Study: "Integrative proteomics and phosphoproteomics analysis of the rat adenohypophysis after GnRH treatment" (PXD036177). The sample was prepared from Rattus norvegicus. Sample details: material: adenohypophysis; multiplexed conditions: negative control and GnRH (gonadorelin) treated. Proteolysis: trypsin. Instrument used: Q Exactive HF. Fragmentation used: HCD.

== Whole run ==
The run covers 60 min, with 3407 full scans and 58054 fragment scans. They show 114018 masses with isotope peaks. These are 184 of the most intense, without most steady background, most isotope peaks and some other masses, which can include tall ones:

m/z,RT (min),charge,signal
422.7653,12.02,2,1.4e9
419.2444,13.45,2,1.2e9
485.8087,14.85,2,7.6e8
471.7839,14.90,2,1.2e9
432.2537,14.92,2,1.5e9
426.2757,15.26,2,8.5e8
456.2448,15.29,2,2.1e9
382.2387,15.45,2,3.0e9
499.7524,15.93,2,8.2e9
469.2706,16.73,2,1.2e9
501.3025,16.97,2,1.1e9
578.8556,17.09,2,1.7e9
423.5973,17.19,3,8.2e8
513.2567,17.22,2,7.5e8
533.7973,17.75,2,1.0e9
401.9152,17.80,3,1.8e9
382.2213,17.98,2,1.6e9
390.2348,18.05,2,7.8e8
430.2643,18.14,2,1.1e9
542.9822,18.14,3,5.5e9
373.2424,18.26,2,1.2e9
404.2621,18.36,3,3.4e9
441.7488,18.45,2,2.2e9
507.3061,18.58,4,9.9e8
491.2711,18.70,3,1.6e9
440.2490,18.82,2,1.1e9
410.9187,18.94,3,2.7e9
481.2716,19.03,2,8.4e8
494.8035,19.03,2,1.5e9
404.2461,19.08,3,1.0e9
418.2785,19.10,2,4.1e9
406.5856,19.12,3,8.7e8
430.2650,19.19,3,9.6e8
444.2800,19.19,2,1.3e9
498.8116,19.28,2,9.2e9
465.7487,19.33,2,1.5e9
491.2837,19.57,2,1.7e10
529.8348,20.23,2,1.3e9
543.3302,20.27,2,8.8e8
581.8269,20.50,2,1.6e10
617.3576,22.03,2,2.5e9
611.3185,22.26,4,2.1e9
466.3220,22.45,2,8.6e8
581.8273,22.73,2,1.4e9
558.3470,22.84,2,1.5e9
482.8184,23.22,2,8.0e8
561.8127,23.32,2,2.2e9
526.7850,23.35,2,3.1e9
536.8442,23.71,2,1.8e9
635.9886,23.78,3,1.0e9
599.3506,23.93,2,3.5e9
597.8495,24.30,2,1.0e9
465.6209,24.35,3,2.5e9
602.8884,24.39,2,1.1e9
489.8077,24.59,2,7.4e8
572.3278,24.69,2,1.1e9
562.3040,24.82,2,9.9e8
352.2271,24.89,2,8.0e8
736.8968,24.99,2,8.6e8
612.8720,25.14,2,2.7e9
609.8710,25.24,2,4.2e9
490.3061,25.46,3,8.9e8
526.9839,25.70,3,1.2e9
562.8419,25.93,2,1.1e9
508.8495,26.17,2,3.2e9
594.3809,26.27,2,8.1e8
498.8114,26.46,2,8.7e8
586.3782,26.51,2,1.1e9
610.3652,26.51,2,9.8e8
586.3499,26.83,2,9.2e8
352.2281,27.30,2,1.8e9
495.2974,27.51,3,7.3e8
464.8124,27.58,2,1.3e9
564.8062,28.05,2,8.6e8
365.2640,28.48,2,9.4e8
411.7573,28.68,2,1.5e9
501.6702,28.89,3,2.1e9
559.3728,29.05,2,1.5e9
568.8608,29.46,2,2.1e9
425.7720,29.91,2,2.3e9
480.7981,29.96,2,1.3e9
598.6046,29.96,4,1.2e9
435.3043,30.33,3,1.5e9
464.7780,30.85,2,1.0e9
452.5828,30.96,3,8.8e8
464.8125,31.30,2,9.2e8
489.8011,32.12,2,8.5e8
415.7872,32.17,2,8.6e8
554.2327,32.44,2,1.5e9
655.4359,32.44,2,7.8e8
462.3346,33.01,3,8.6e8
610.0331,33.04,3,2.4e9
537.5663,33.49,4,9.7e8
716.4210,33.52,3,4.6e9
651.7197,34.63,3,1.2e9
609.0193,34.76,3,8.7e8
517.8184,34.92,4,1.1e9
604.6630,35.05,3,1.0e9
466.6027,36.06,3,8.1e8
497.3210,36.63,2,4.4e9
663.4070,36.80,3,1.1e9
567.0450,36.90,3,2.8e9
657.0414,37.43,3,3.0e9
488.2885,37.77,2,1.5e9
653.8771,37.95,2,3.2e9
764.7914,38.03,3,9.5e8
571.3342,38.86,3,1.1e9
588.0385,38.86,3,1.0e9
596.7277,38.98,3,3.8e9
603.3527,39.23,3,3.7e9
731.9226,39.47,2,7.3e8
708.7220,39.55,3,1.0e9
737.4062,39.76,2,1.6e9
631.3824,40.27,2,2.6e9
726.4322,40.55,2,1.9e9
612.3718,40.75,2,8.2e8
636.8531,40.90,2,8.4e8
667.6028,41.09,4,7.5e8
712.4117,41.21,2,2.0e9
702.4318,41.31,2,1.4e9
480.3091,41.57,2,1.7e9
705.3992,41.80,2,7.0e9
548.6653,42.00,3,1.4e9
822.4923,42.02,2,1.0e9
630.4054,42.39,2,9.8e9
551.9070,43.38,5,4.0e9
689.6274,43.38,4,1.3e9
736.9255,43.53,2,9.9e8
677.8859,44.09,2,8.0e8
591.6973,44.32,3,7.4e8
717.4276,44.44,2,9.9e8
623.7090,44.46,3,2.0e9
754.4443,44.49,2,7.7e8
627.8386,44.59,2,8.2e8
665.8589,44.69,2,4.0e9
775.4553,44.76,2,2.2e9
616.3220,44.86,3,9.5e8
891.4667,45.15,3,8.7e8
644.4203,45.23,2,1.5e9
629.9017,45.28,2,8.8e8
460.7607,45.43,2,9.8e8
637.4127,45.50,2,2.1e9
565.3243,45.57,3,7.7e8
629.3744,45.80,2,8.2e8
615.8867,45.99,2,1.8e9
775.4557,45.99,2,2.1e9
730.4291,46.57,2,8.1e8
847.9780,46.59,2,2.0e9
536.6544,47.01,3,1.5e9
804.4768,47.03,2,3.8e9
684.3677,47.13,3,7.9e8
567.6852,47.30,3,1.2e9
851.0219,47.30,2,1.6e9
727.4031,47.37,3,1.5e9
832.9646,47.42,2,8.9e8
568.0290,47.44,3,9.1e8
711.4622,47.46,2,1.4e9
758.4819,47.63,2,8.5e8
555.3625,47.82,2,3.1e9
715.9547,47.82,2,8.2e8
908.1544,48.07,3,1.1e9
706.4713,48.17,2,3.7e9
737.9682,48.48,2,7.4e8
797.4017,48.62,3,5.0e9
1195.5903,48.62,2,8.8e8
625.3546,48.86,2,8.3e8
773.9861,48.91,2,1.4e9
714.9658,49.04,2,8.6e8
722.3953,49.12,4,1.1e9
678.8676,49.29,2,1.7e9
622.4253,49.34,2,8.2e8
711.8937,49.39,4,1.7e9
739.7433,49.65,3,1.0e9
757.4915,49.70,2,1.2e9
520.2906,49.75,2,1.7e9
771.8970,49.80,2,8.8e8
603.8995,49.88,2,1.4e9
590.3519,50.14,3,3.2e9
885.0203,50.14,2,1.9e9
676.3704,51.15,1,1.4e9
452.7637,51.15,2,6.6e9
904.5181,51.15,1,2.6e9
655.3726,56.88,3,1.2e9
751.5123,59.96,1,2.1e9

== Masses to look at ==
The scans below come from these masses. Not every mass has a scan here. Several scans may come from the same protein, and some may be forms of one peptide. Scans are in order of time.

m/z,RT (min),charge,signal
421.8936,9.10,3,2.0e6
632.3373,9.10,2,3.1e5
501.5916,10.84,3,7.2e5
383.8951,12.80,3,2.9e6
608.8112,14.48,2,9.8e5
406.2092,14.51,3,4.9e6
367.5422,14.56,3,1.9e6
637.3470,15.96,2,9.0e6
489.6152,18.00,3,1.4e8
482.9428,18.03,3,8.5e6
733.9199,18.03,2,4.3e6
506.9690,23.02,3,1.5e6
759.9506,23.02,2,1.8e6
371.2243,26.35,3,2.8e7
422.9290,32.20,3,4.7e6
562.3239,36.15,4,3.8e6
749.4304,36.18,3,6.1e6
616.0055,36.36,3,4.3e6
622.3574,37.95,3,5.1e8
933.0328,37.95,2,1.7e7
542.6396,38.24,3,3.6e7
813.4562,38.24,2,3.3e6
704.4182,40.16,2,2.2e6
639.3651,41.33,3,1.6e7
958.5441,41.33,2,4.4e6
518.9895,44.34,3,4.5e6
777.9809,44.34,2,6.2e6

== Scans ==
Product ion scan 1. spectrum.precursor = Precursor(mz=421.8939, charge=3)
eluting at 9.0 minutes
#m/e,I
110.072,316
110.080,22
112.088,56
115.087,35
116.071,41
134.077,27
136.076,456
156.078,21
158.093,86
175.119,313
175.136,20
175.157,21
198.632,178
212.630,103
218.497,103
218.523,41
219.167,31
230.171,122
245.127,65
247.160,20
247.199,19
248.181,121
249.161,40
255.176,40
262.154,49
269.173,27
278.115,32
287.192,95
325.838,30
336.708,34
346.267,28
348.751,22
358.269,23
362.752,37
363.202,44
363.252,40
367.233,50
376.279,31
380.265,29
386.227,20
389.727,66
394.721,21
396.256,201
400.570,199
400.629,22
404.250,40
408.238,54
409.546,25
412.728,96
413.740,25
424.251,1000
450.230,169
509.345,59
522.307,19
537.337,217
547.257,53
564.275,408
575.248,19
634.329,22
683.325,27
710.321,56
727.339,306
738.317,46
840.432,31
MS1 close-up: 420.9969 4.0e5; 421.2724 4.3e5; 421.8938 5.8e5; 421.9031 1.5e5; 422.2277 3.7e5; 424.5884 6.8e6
Suggested sequence: [TMT6plex]-GHIYNSTSR
Probability: 0.99
What each peak is: {"y1": 175.119, "y2": 262.154, "y3": 363.202, "y4": 450.230, "y5": 564.275, "y6": 727.339, "y7": 840.432, "b1": 287.192, "b2": 424.251, "b2^2+": 212.630, "b3": 537.337, "b3^2+": 269.173, "y1-NH3": 158.093, "y2-NH3": 245.127, "a2": 396.256, "a3": 509.345, "int. YN": 278.115, "imm H": 110.072, "imm R-NH3": 112.088, "imm Y": 136.076, "cleaved tag": 230.171}

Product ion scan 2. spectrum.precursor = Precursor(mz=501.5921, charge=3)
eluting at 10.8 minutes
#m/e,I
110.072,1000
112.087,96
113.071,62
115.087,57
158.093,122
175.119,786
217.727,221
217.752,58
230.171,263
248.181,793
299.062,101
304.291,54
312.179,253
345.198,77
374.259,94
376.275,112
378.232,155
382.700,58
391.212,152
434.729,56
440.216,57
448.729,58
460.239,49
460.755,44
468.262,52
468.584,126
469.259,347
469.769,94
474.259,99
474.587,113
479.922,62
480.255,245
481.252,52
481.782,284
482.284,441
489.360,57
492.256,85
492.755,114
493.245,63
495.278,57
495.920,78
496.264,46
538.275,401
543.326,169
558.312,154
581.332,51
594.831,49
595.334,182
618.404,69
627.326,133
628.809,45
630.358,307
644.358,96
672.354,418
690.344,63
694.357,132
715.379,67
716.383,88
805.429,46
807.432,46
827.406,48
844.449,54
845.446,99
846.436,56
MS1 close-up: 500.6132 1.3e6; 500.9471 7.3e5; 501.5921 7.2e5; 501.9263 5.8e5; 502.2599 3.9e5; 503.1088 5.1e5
Suggested sequence: [TMT6plex]-DVNNHSM[Oxidation]TAIR
Probability: 0.99
What each peak is: {"y1": 175.119, "y6": 694.357, "b1": 345.198, "b3": 558.312, "b4": 672.354, "b6^2+": 448.729, "y1-NH3": 158.093, "y5-CH4SO": 543.326, "y6-CH4SO": 630.358, "b6-NH3^2+": 440.216, "a4": 644.358, "parent-NH3^3+": 495.920, "imm H": 110.072, "imm R-NH3": 112.087, "cleaved tag": 230.171}

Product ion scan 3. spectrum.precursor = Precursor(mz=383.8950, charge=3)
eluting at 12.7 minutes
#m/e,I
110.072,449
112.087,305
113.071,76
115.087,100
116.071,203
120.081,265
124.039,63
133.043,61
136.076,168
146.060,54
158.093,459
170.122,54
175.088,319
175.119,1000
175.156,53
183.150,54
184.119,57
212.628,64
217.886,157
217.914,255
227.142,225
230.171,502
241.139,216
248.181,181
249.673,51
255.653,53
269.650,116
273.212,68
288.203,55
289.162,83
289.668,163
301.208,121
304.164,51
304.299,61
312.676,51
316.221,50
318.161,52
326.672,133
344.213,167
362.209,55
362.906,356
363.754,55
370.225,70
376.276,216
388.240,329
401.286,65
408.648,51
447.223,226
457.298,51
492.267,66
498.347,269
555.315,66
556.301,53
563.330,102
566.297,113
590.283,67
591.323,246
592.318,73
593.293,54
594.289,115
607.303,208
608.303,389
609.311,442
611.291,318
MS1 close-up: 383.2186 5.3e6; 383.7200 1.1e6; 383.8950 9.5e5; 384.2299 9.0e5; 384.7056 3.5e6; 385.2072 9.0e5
Suggested sequence: [TMT6plex]-NHGNPIIR
Probability: 0.99
What each peak is: {"y1": 175.119, "y2": 288.203, "y3": 401.286, "y4": 498.347, "y4^2+": 249.673, "b1": 344.213, "b2^2+": 241.139, "b3^2+": 269.650, "b4^2+": 326.672, "y1-NH3": 158.093, "b4-NH3^2+": 318.161, "a1": 316.221, "imm H": 110.072, "imm R-NH3": 112.087, "cleaved tag": 230.171}

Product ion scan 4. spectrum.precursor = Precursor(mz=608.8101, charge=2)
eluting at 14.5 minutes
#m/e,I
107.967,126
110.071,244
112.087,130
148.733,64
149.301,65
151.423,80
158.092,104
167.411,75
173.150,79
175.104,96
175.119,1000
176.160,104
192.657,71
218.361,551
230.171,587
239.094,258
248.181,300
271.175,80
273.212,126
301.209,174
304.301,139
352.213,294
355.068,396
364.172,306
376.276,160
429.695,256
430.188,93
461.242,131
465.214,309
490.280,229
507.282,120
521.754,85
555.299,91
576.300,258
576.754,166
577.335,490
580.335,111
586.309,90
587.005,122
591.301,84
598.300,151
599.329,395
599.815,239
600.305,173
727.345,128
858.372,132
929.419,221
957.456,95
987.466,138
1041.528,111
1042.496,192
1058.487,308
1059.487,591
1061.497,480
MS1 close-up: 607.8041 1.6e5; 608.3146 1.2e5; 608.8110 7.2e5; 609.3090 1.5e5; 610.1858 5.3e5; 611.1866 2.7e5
Suggested sequence: [TMT6plex]-AC[Carbamidomethyl]HEMALR
Probability: 0.99
What each peak is: {"y1": 175.119, "y4": 490.280, "b1": 301.209, "b2": 461.242, "b3": 598.300, "b4": 727.345, "b4^2+": 364.172, "b5": 858.372, "b5^2+": 429.695, "b6": 929.419, "b6^2+": 465.214, "b7": 1042.496, "b7^2+": 521.754, "y1-NH3": 158.092, "y2-NH3": 271.175, "a1": 273.212, "parent-H2O^2+": 599.815, "parent-NH3^2+": 600.305, "imm H": 110.071, "imm R-NH3": 112.087, "cleaved tag": 230.171}

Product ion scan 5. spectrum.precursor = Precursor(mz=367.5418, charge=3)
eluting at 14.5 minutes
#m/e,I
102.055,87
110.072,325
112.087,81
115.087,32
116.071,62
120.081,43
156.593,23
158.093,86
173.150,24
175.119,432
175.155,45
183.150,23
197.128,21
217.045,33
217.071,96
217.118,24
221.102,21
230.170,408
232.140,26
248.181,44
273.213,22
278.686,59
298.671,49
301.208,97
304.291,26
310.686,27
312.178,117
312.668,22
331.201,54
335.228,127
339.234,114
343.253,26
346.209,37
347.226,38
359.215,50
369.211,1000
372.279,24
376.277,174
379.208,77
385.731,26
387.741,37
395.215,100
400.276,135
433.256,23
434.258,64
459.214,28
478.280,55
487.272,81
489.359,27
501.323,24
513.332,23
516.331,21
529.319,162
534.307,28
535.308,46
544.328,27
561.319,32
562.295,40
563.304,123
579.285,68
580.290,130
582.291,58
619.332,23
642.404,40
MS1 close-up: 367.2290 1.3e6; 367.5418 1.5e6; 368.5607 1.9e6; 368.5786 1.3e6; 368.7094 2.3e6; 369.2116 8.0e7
Suggested sequence: [TMT6plex]-AVELM[Oxidation]HR
Probability: 0.99
What each peak is: {"y1": 175.119, "y2": 312.178, "y2^2+": 156.593, "y3": 459.214, "b1": 301.208, "b2": 400.276, "b3": 529.319, "b4": 642.404, "y1-NH3": 158.093, "y3-CH4SO": 395.215, "a1": 273.213, "a2": 372.279, "a3": 501.323, "parent-CH4SO^3+": 346.209, "imm E": 102.055, "imm H": 110.072, "imm R-NH3": 112.087, "cleaved tag": 230.170}

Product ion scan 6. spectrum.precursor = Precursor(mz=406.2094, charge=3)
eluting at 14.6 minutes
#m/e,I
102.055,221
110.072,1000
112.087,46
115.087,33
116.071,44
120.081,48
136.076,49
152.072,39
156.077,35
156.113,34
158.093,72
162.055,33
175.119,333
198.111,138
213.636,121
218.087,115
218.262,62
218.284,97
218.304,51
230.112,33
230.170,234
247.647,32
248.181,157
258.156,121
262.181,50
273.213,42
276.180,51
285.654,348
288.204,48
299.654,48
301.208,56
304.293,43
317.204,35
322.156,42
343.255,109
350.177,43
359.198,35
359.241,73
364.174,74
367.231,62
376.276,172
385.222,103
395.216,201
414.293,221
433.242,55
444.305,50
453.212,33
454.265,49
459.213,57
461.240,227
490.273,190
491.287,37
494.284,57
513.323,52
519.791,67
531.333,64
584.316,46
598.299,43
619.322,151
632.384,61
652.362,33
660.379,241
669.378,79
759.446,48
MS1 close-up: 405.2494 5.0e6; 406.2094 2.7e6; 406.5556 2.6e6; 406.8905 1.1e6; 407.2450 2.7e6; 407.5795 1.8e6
The same neutral mass as scan 4, in a different charge state and at about the same time. Shared peaks include scan 4's b1, b2, b3, b4^2+ and y1.
Suggested sequence: [TMT6plex]-AC[Carbamidomethyl]HEMALR
Probability: 0.99
What each peak is: {"y1": 175.119, "y2": 288.204, "y3": 359.241, "y5": 619.322, "b1": 301.208, "b2": 461.240, "b3": 598.299, "b3^2+": 299.654, "b4^2+": 364.174, "y1-NH3": 158.093, "a1": 273.213, "a2": 433.242, "imm E": 102.055, "imm H": 110.072, "imm R-NH3": 112.087, "cleaved tag": 230.170}

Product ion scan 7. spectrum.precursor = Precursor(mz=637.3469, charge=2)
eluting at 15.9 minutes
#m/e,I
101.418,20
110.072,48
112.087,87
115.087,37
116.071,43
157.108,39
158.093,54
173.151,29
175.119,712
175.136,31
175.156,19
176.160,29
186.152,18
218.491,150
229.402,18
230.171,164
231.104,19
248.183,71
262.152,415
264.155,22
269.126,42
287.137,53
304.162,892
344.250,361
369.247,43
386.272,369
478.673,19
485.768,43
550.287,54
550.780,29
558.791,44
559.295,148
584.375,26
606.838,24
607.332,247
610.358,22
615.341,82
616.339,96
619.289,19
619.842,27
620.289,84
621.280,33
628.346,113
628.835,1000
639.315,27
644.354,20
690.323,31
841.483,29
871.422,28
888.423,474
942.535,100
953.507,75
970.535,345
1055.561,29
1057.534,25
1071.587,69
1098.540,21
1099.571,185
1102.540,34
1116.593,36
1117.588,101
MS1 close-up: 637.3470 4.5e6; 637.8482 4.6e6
Suggested sequence: [TMT6plex]-RPTWAEER
Probability: 0.55
What each peak is: {"y1": 175.119, "y2": 304.162, "y5": 690.323, "y7": 888.423, "b1": 386.272, "b3": 584.375, "b5": 841.483, "b6": 970.535, "b6^2+": 485.768, "b7": 1099.571, "b7^2+": 550.287, "y1-H2O": 157.108, "y1-NH3": 158.093, "y2-NH3": 287.137, "b6-NH3": 953.507, "a6": 942.535, "a7": 1071.587, "parent-H2O^2+": 628.346, "parent-NH3^2+": 628.835, "imm R-NH3": 112.087, "cleaved tag": 230.171}

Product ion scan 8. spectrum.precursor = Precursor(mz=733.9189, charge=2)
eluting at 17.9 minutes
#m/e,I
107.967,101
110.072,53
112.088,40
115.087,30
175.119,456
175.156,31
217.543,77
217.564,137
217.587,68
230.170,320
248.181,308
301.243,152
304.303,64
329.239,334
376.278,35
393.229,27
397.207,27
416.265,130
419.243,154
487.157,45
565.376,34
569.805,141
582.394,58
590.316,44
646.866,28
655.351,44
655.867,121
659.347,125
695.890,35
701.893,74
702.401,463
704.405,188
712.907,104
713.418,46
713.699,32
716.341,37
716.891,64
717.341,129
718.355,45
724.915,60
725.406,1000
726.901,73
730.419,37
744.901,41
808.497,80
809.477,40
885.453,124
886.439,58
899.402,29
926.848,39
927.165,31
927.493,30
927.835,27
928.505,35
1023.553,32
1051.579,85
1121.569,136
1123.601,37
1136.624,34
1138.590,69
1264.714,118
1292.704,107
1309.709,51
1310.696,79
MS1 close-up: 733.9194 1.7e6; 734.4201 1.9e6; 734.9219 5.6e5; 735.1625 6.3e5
Suggested sequence: [TMT6plex]-VPRPENEQLR
Probability: 0.90
What each peak is: {"y1": 175.119, "y3": 416.265, "y5": 659.347, "y7": 885.453, "y9": 1138.590, "y9^2+": 569.805, "b1": 329.239, "b3": 582.394, "b5": 808.497, "b7": 1051.579, "b8^2+": 590.316, "b9": 1292.704, "b9^2+": 646.866, "y8-H2O": 1023.553, "y9-NH3": 1121.569, "b3-NH3": 565.376, "a1": 301.243, "parent-H2O^2+": 724.915, "parent-NH3^2+": 725.406, "imm R-NH3": 112.088, "cleaved tag": 230.170}

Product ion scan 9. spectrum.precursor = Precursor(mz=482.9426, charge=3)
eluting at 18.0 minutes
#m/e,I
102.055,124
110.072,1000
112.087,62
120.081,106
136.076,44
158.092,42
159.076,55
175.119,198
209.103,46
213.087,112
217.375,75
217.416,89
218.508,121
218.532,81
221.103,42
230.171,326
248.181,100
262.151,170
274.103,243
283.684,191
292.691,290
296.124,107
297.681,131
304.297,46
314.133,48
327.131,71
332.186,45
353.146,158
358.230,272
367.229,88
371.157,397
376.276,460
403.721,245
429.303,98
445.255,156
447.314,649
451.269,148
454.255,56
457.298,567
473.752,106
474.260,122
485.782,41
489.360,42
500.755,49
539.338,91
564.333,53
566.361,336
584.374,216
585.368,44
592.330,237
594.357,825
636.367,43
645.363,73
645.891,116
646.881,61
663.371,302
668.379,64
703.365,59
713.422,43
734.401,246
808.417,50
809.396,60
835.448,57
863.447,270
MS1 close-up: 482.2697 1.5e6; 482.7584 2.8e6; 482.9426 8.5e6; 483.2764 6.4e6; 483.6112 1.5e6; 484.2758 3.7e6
Suggested sequence: [TMT6plex]-GSAFAAEHAK[TMT6plex]
Probability: 0.98
What each peak is: {"y1": 376.276, "y2": 447.314, "y3": 584.374, "y3^2+": 292.691, "y4": 713.422, "b3": 445.255, "b4": 592.330, "b5": 663.371, "b6": 734.401, "b7": 863.447, "b8^2+": 500.755, "y2-H2O": 429.303, "y3-H2O": 566.361, "b5-H2O": 645.363, "a4": 564.333, "a7": 835.448, "imm E": 102.055, "imm H": 110.072, "imm F": 120.081, "cleaved tag": 230.171}

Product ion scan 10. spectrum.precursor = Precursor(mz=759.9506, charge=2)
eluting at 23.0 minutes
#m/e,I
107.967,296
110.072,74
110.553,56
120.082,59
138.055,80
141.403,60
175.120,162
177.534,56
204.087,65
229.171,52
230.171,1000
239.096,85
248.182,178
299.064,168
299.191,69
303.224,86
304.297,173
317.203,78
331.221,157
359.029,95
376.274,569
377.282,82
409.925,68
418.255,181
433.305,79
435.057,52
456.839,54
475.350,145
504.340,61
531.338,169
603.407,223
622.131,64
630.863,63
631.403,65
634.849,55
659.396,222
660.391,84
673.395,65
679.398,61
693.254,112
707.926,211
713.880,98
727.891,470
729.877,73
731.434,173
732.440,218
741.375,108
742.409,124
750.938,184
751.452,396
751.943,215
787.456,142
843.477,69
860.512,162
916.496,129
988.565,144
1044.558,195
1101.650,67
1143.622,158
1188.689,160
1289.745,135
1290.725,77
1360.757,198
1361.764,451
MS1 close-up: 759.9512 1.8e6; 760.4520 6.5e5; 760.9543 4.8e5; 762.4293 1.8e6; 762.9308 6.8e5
Suggested sequence: [TMT6plex]-TSLQQEQVK[TMT6plex]
Probability: 0.99
What each peak is: {"y1": 376.274, "y2": 475.350, "y3": 603.407, "y4": 732.440, "y5": 860.512, "y6": 988.565, "y7": 1101.650, "y8": 1188.689, "b1": 331.221, "b2": 418.255, "b3": 531.338, "b4": 659.396, "b5": 787.456, "b6": 916.496, "b7": 1044.558, "b8": 1143.622, "y5-NH3": 843.477, "a1": 303.224, "a4": 631.403, "parent-H2O^2+": 750.938, "parent-NH3^2+": 751.452, "cleaved tag": 230.171}

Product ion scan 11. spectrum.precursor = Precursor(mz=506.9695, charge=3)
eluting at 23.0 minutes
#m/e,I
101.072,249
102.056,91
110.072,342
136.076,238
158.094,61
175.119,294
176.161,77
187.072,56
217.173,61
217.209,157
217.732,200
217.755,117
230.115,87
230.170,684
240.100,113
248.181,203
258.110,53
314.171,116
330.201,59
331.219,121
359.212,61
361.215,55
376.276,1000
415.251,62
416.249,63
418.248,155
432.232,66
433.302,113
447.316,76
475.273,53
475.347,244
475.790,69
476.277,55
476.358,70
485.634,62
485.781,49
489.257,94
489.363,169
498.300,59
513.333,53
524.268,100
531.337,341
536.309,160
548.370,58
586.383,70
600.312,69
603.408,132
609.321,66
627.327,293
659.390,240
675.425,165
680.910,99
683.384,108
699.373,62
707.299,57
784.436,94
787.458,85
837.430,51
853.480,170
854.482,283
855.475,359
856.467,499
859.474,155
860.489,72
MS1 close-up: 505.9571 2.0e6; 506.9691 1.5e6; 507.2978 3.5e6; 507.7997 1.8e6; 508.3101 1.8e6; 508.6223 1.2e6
The same neutral mass as scan 10, in a different charge state and at about the same time. The peaks in common include scan 10's b1, b2, b3, b4, b5, y1, y2 and y3.
Suggested sequence: [TMT6plex]-TSLQQEQVK[TMT6plex]
Probability: 0.99
What each peak is: {"y1": 376.276, "y2": 475.347, "y3": 603.408, "y5": 860.489, "b1": 331.219, "b2": 418.248, "b3": 531.337, "b4": 659.390, "b5": 787.458, "y3-NH3": 586.383, "y6-H2O^2+": 485.781, "b3-H2O": 513.333, "imm Q": 101.072, "imm E": 102.056, "cleaved tag": 230.170}

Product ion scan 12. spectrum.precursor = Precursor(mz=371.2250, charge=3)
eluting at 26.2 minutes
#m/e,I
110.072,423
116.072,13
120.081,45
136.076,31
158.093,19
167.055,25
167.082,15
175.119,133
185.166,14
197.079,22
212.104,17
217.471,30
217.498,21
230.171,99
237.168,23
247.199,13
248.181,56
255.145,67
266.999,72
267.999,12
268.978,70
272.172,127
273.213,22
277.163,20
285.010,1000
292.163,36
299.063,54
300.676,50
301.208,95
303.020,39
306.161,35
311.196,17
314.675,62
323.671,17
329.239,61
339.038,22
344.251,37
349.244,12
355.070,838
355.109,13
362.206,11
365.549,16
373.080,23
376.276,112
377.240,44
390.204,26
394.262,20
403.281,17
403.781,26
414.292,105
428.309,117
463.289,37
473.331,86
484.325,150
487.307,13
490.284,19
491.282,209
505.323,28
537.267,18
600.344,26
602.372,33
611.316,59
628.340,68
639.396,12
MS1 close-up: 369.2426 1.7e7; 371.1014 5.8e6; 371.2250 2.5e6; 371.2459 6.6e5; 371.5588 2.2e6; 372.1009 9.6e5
Suggested sequence: [TMT6plex]-FNHLVPR
Probability: 0.95
What each peak is: {"y1": 175.119, "y2": 272.172, "y4": 484.325, "y5^2+": 311.196, "b1": 377.240, "b2": 491.282, "b3": 628.340, "b3^2+": 314.675, "y1-NH3": 158.093, "y2-NH3": 255.145, "b3-NH3": 611.316, "b3-NH3^2+": 306.161, "a1": 349.244, "a2": 463.289, "a3": 600.344, "parent-NH3^3+": 365.549, "imm H": 110.072, "imm F": 120.081, "cleaved tag": 230.171}

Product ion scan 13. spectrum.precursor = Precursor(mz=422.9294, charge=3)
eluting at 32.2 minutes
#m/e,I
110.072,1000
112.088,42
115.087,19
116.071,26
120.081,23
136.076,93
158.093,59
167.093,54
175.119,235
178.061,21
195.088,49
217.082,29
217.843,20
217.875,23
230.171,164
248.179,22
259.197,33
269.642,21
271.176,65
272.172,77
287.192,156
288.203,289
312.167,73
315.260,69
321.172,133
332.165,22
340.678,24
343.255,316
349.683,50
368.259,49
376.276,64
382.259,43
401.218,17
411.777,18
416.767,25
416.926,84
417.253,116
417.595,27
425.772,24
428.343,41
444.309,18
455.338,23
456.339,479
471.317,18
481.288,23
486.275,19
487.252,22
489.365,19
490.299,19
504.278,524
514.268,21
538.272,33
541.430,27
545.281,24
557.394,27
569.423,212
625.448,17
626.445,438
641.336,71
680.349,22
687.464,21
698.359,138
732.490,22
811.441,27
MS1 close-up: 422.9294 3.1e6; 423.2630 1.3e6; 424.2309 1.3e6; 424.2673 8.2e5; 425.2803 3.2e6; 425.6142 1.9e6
Suggested sequence: [TMT6plex]-LLLGHSEIR
Probability: 0.99
What each peak is: {"y1": 175.119, "y2": 288.203, "y4": 504.278, "y5": 641.336, "y5^2+": 321.172, "y6": 698.359, "y6^2+": 349.683, "y7": 811.441, "b1": 343.255, "b2": 456.339, "b3": 569.423, "b4": 626.445, "b5^2+": 382.259, "b6^2+": 425.772, "y1-NH3": 158.093, "y2-NH3": 271.176, "y4-NH3": 487.252, "y5-H2O^2+": 312.167, "y6-H2O": 680.349, "y6-H2O^2+": 340.678, "b6-H2O^2+": 416.767, "b7-H2O^2+": 481.288, "a1": 315.260, "a2": 428.343, "a3": 541.430, "parent-H2O^3+": 416.926, "int. GH-CO": 167.093, "int. GH": 195.088, "int. SE": 217.082, "imm H": 110.072, "imm R-NH3": 112.088, "cleaved tag": 230.171}

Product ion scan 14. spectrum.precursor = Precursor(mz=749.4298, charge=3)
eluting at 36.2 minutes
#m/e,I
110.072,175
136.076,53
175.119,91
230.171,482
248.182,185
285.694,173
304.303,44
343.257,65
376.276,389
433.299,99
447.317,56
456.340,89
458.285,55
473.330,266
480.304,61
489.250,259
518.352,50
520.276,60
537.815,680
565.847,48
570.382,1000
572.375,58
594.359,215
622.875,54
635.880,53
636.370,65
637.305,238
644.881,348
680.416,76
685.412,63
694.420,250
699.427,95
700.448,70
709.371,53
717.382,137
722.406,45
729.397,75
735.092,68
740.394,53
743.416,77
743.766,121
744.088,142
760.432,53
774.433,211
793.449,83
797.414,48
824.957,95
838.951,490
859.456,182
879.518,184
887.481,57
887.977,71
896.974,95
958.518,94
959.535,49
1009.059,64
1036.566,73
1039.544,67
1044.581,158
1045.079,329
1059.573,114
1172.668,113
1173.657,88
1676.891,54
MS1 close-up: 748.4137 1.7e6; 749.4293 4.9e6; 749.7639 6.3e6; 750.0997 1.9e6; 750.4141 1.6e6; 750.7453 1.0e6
Suggested sequence: [TMT6plex]-GSDIK[TMT6plex]DLTVC[Carbamidomethyl]EPPK[TMT6plex]
Probability: 0.60
Lower-ranked matches: [TMT6plex]-GSDIK[TMT6plex]DITVC[Carbamidomethyl]EPPK[TMT6plex] (0.35)
What each peak is (best match): {"y1": 376.276, "y2": 473.330, "y3": 570.382, "y3^2+": 285.694, "y4": 699.427, "y5": 859.456, "y6": 958.518, "y7": 1059.573, "y8": 1172.668, "y11^2+": 879.518, "b3": 489.250, "b5^2+": 480.304, "b6^2+": 537.815, "b7^2+": 594.359, "b8^2+": 644.881, "b9^2+": 694.420, "b10^2+": 774.433, "b11": 1676.891, "b11^2+": 838.951, "b12^2+": 887.481, "b8-H2O^2+": 635.880, "b8-NH3^2+": 636.370, "b9-H2O^2+": 685.412, "parent-H2O^3+": 743.416, "cleaved tag": 230.171, "b12^2+ isotope": 887.977}

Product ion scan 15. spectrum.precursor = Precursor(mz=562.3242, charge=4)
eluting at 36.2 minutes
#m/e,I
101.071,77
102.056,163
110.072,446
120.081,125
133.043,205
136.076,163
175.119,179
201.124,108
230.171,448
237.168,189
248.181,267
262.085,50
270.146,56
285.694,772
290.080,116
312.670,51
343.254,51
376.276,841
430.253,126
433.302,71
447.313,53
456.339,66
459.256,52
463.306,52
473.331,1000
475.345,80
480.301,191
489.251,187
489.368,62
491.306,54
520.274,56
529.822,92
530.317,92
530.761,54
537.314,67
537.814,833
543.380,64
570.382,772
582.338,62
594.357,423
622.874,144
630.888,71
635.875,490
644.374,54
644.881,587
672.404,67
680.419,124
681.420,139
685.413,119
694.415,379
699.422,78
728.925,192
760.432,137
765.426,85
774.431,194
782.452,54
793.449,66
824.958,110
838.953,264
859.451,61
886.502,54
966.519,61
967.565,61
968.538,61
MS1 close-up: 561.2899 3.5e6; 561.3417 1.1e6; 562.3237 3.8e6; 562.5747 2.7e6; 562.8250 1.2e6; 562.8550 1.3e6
Suggested sequence: [TMT6plex]-GSDIK[TMT6plex]DLTVC[Carbamidomethyl]EPPK[TMT6plex]
Probability: 0.60
Lower-ranked matches: [TMT6plex]-GSDIK[TMT6plex]DITVC[Carbamidomethyl]EPPK[TMT6plex] (0.35)
What each peak is (best match): {"y1": 376.276, "y2": 473.331, "y2^2+": 237.168, "y3": 570.382, "y3^2+": 285.694, "y4": 699.422, "y5": 859.451, "b3": 489.251, "b5^2+": 480.301, "b6^2+": 537.814, "b7^2+": 594.357, "b8^2+": 644.881, "b9^2+": 694.415, "b10^2+": 774.431, "b11^2+": 838.953, "y4-H2O": 681.420, "b8-H2O^2+": 635.875, "b9-H2O^2+": 685.413, "b10-H2O^2+": 765.426, "int. TV": 201.124, "int. C[Carbamidomethyl]E-CO": 262.085, "int. C[Carbamidomethyl]E": 290.080, "imm E": 102.056, "imm C(cam)": 133.043, "cleaved tag": 230.171}

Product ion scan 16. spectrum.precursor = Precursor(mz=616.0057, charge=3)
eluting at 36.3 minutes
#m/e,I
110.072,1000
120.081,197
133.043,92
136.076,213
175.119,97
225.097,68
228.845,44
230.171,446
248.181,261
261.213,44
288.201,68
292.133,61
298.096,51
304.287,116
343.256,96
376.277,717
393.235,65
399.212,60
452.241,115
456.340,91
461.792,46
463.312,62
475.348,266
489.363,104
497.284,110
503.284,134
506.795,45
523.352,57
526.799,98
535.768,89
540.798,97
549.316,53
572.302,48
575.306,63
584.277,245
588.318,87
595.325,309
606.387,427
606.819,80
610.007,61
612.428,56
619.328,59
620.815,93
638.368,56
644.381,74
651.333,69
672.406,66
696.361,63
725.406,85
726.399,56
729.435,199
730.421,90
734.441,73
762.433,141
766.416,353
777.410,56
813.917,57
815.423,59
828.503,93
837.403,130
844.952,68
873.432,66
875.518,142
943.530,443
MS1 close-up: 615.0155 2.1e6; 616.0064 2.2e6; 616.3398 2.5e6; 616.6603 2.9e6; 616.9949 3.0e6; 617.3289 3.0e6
Suggested sequence: [TMT6plex]-ILSEGVDHC[Carbamidomethyl]MVK[TMT6plex]
Probability: 0.99
What each peak is: {"y1": 376.277, "y2": 475.348, "y3": 606.387, "y4": 766.416, "y5^2+": 452.241, "b1": 343.256, "b2": 456.340, "b5": 729.435, "b6": 828.503, "b7": 943.530, "b8^2+": 540.798, "b9^2+": 620.815, "parent-H2O^3+": 610.007, "int. HC[Carbamidomethyl]": 298.096, "imm H": 110.072, "imm C(cam)": 133.043, "cleaved tag": 230.171}

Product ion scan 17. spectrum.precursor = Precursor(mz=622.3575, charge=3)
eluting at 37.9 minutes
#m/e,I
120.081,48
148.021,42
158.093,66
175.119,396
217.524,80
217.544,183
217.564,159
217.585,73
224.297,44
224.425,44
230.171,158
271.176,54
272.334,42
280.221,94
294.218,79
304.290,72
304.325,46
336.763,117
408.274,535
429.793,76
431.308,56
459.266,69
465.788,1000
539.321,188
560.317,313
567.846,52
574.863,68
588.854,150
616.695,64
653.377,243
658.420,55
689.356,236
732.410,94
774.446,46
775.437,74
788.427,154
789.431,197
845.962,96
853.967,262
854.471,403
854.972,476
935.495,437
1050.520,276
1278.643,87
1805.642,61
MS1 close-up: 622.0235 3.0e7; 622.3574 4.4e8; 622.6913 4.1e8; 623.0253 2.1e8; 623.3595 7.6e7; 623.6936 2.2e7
Suggested sequence: [TMT6plex]-K[TMT6plex]LDDFVETGNIR
Probability: 0.99
What each peak is: {"y1": 175.119, "y4": 459.266, "y5": 560.317, "y6": 689.356, "y7": 788.427, "y8": 935.495, "y9": 1050.520, "y11": 1278.643, "b1^2+": 294.218, "b3^2+": 408.274, "b4^2+": 465.788, "b5^2+": 539.321, "b6^2+": 588.854, "b7^2+": 653.377, "b9^2+": 732.410, "b10^2+": 789.431, "y1-NH3": 158.093, "y2-NH3": 271.176, "imm F": 120.081, "cleaved tag": 230.171}

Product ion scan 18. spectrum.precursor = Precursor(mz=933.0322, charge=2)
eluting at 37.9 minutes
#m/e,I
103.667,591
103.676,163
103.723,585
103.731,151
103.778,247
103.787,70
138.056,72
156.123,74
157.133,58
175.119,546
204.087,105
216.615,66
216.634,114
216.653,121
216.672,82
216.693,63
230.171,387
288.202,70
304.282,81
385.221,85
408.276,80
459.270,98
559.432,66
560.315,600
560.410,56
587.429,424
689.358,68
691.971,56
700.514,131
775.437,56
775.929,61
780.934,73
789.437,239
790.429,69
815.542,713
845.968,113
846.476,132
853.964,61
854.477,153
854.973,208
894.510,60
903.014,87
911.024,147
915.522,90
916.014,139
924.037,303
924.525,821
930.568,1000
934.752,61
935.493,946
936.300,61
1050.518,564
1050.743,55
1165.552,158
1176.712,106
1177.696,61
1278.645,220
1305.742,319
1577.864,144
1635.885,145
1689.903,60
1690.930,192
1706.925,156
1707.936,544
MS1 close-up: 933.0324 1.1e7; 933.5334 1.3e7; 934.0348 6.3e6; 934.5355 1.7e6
The same neutral mass as scan 17, in a different charge state and at about the same time. Shared peaks include that scan's b10^2+, y1, y4, y5, y6, y8, y9 and y11.
Suggested sequence: [TMT6plex]-K[TMT6plex]LDDFVETGNIR
Probability: 0.99
What each peak is: {"y1": 175.119, "y2": 288.202, "y4": 459.270, "y5": 560.315, "y6": 689.358, "y8": 935.493, "y9": 1050.518, "y10": 1165.552, "y11": 1278.645, "b1": 587.429, "b2": 700.514, "b3": 815.542, "b4": 930.568, "b6": 1176.712, "b7": 1305.742, "b10": 1577.864, "b10^2+": 789.437, "b11": 1690.930, "b11^2+": 845.968, "y3-NH3": 385.221, "b10-NH3^2+": 780.934, "a1": 559.432, "parent-H2O^2+": 924.037, "parent-NH3^2+": 924.525, "cleaved tag": 230.171, "b11^2+ isotope": 846.476}

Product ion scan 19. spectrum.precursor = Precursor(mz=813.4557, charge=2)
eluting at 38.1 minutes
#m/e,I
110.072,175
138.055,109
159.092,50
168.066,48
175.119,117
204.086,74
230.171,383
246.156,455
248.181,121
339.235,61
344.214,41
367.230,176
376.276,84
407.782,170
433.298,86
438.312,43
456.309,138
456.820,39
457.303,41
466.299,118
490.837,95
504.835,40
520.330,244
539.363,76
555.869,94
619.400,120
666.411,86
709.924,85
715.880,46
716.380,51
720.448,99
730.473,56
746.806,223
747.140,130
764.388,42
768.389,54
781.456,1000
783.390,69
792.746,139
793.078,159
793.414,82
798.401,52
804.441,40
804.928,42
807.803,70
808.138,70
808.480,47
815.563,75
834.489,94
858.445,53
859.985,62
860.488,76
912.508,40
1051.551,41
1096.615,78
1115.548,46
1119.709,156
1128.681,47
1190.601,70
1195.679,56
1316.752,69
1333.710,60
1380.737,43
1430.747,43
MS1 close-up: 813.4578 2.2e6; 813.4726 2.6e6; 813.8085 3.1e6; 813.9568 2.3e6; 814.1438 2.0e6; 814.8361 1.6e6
Suggested sequence: [TMT6plex]-HVGM[Oxidation]AVAGLLADAR
Probability: 0.90
What each peak is: {"y1": 175.119, "y2": 246.156, "b1": 367.230, "b2": 466.299, "y12-CH4SO": 1096.615, "y13-CH4SO": 1195.679, "b12-CH4SO": 1316.752, "a1": 339.235, "parent-CH4SO^2+": 781.456, "imm H": 110.072, "cleaved tag": 230.171}

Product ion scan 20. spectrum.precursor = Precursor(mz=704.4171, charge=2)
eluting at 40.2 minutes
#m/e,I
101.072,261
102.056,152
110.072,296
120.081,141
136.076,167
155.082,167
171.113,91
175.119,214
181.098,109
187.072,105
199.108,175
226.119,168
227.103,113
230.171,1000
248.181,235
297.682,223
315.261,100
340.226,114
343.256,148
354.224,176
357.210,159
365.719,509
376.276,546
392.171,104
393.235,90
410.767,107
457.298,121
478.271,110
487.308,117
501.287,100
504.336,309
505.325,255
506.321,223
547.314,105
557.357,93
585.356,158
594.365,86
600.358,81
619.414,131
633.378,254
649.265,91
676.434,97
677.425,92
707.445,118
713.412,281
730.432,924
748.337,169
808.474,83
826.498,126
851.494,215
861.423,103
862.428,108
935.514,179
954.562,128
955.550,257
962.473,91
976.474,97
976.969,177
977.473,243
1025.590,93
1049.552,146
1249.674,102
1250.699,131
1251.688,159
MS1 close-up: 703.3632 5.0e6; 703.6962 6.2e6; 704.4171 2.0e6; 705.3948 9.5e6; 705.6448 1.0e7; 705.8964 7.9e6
Suggested sequence: [TMT6plex]-DGVVFGVEK[TMT6plex]
Probability: 0.90
What each peak is: {"y1": 376.276, "y2": 505.325, "y5": 808.474, "b3": 501.287, "b4": 600.358, "y2-H2O": 487.308, "imm E": 102.056, "imm F": 120.081, "cleaved tag": 230.171}

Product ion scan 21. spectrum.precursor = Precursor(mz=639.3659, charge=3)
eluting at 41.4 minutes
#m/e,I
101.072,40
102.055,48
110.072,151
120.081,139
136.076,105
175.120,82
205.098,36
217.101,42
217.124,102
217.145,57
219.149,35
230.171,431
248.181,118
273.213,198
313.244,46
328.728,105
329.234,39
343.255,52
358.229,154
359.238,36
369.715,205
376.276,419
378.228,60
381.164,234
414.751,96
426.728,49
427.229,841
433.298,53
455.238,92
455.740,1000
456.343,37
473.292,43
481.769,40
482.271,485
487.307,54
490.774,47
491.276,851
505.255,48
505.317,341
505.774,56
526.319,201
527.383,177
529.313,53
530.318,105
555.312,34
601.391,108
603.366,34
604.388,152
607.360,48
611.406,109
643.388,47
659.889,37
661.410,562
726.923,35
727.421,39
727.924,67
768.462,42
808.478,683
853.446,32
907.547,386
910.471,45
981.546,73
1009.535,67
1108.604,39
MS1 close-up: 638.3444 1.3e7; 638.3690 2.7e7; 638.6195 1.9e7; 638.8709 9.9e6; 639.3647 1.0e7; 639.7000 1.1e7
Relative to scan 20, this peptide measures about 508.26 Da heavier. Recurring here: scan 20's y1, y2 and y5. Moved by the same mass: that scan's b3 to 1009.535 (b5 here), b4 to 1108.604 (b6 here).
Suggested sequence: [TMT6plex]-C[Trioxidation]K[TMT6plex]DGVVFGVEK[TMT6plex]
Probability: 0.90
What each peak is: {"y1": 376.276, "y2": 505.317, "y3": 604.388, "y4": 661.410, "y5": 808.478, "y6": 907.547, "y10^2+": 768.462, "b1": 381.164, "b2^2+": 369.715, "b3": 853.446, "b3^2+": 427.229, "b4": 910.471, "b4^2+": 455.740, "b5": 1009.535, "b6": 1108.604, "y2-H2O": 487.307, "a5": 981.546, "int. FG": 205.098, "int. K[TMT6plex]D": 473.292, "imm E": 102.055, "imm F": 120.081, "cleaved tag": 230.171}

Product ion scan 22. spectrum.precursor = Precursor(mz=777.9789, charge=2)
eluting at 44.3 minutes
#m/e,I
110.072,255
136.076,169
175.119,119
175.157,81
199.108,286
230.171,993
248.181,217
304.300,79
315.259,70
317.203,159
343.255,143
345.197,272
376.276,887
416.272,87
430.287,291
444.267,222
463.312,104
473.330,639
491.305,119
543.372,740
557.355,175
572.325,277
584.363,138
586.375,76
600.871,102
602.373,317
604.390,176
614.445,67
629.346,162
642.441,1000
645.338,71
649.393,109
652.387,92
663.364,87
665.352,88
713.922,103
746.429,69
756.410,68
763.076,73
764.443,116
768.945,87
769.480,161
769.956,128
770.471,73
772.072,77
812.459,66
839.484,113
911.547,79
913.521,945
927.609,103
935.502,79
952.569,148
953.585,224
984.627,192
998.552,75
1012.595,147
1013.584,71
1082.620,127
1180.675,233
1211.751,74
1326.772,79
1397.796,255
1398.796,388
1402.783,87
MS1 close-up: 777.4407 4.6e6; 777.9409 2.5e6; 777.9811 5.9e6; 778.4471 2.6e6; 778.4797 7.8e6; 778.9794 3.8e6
Suggested sequence: [TMT6plex]-SLLVPVDEPK[TMT6plex]
Probability: 0.99
What each peak is: {"y1": 376.276, "y2": 473.330, "y3": 602.373, "y6": 913.521, "y7": 1012.595, "b1": 317.203, "b2": 430.287, "b3": 543.372, "b4": 642.441, "b7": 953.585, "y3-H2O": 584.363, "a4": 614.445, "cleaved tag": 230.171}

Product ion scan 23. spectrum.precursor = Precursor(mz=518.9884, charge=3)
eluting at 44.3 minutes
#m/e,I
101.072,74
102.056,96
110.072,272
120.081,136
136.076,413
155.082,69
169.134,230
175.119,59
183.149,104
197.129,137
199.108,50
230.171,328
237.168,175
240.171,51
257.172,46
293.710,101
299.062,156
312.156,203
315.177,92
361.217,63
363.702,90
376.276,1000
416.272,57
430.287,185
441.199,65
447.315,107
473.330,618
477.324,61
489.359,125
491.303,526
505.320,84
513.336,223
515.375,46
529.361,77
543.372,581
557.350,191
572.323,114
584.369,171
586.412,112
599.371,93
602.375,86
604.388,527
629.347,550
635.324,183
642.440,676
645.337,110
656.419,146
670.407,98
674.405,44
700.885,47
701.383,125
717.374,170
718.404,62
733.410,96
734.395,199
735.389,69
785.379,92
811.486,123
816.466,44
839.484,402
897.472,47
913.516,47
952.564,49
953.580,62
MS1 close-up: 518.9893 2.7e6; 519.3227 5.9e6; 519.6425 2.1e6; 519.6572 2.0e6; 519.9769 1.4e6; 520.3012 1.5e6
Same neutral mass as scan 22, at another charge and at about the same time. Shared peaks include that scan's b2, b3, b4, b7, y1, y2, y3 and y6.
Suggested sequence: [TMT6plex]-SLLVPVDEPK[TMT6plex]
Probability: 0.99
What each peak is: {"y1": 376.276, "y2": 473.330, "y2^2+": 237.168, "y3": 602.375, "y5": 816.466, "y6": 913.516, "b2": 430.287, "b3": 543.372, "b4": 642.440, "b7": 953.580, "a3": 515.375, "int. PVD": 312.156, "int. PVDE": 441.199, "imm E": 102.056, "cleaved tag": 230.171}

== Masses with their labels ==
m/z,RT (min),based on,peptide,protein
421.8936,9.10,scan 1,[TMT6plex]-GHIYNSTSR,Mycbp2
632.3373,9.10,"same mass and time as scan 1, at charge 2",[TMT6plex]-GHIYNSTSR,Mycbp2
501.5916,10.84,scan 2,[TMT6plex]-DVNNHSM[Oxidation]TAIR,Mycbp2
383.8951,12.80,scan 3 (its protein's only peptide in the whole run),[TMT6plex]-NHGNPIIR,Fbxo11 (rests on one peptide)
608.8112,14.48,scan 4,[TMT6plex]-AC[Carbamidomethyl]HEMALR,Trmt1
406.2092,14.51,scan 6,[TMT6plex]-AC[Carbamidomethyl]HEMALR,Trmt1
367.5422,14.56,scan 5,[TMT6plex]-AVELM[Oxidation]HR,Trmt1
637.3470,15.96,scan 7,[TMT6plex]-RPTWAEER (uncertain),"Lsm14a, if the peptide is right"
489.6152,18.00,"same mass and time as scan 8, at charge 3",[TMT6plex]-VPRPENEQLR,Lsm14a
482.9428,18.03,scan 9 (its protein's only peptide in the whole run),[TMT6plex]-GSAFAAEHAK[TMT6plex],Uvrag (rests on one peptide)
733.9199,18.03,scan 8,[TMT6plex]-VPRPENEQLR,Lsm14a
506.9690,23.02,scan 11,[TMT6plex]-TSLQQEQVK[TMT6plex],Mycbp2
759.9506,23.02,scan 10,[TMT6plex]-TSLQQEQVK[TMT6plex],Mycbp2
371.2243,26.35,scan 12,[TMT6plex]-FNHLVPR,Fntb
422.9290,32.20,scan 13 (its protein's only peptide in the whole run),[TMT6plex]-LLLGHSEIR,a variant or close relative of Zbtb20 (rests on one peptide)
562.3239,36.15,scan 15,[TMT6plex]-GSDIK[TMT6plex]DLTVC[Carbamidomethyl]EPPK[TMT6plex] (I or L uncertain),Lsm14a
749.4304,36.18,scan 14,[TMT6plex]-GSDIK[TMT6plex]DLTVC[Carbamidomethyl]EPPK[TMT6plex] (I or L uncertain),Lsm14a
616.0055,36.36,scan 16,[TMT6plex]-ILSEGVDHC[Carbamidomethyl]MVK[TMT6plex],Mycbp2
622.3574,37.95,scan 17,[TMT6plex]-K[TMT6plex]LDDFVETGNIR,Scarb2
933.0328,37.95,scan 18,[TMT6plex]-K[TMT6plex]LDDFVETGNIR,Scarb2
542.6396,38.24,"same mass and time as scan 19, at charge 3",[TMT6plex]-HVGM[Oxidation]AVAGLLADAR,Psma3
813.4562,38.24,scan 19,[TMT6plex]-HVGM[Oxidation]AVAGLLADAR,Psma3
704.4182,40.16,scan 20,[TMT6plex]-DGVVFGVEK[TMT6plex],Psma3
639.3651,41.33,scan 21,[TMT6plex]-C[Trioxidation]K[TMT6plex]DGVVFGVEK[TMT6plex],Psma3
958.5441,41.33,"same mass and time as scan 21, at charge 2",[TMT6plex]-C[Trioxidation]K[TMT6plex]DGVVFGVEK[TMT6plex],Psma3
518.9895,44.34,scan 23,[TMT6plex]-SLLVPVDEPK[TMT6plex],Mycbp2
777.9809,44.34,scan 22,[TMT6plex]-SLLVPVDEPK[TMT6plex],Mycbp2

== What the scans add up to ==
- Scans 1, 2, 10, 11, 16, 22 and 23: 5 peptides of E3 ubiquitin-protein ligase MYCBP2 (Mycbp2, A0A8I6A4L1). These scans cover residues 513-521, 543-553, 1624-1635, 2434-2442 and 2664-2673 of its 4844 residues.
- Scans 4, 5 and 6: 2 peptides of tRNA (guanine(26)-N(2))-dimethyltransferase (Trmt1, A0A140UHW6). These scans cover residues 188-194 and 285-292 of its 663 residues.
- Scans 8, 14 and 15: 2 peptides of LSM14A mRNA processing body assembly factor (Lsm14a, A0A0G2JUK2). These scans cover residues 69-82 and 244-253 of its 477 residues. Scan 7 may belong here too.
- Scans 19, 20 and 21: 3 peptides of Proteasome subunit alpha type-3 (Psma3, P18422). These scans cover residues 42-52 and 73-86 of its 255 residues.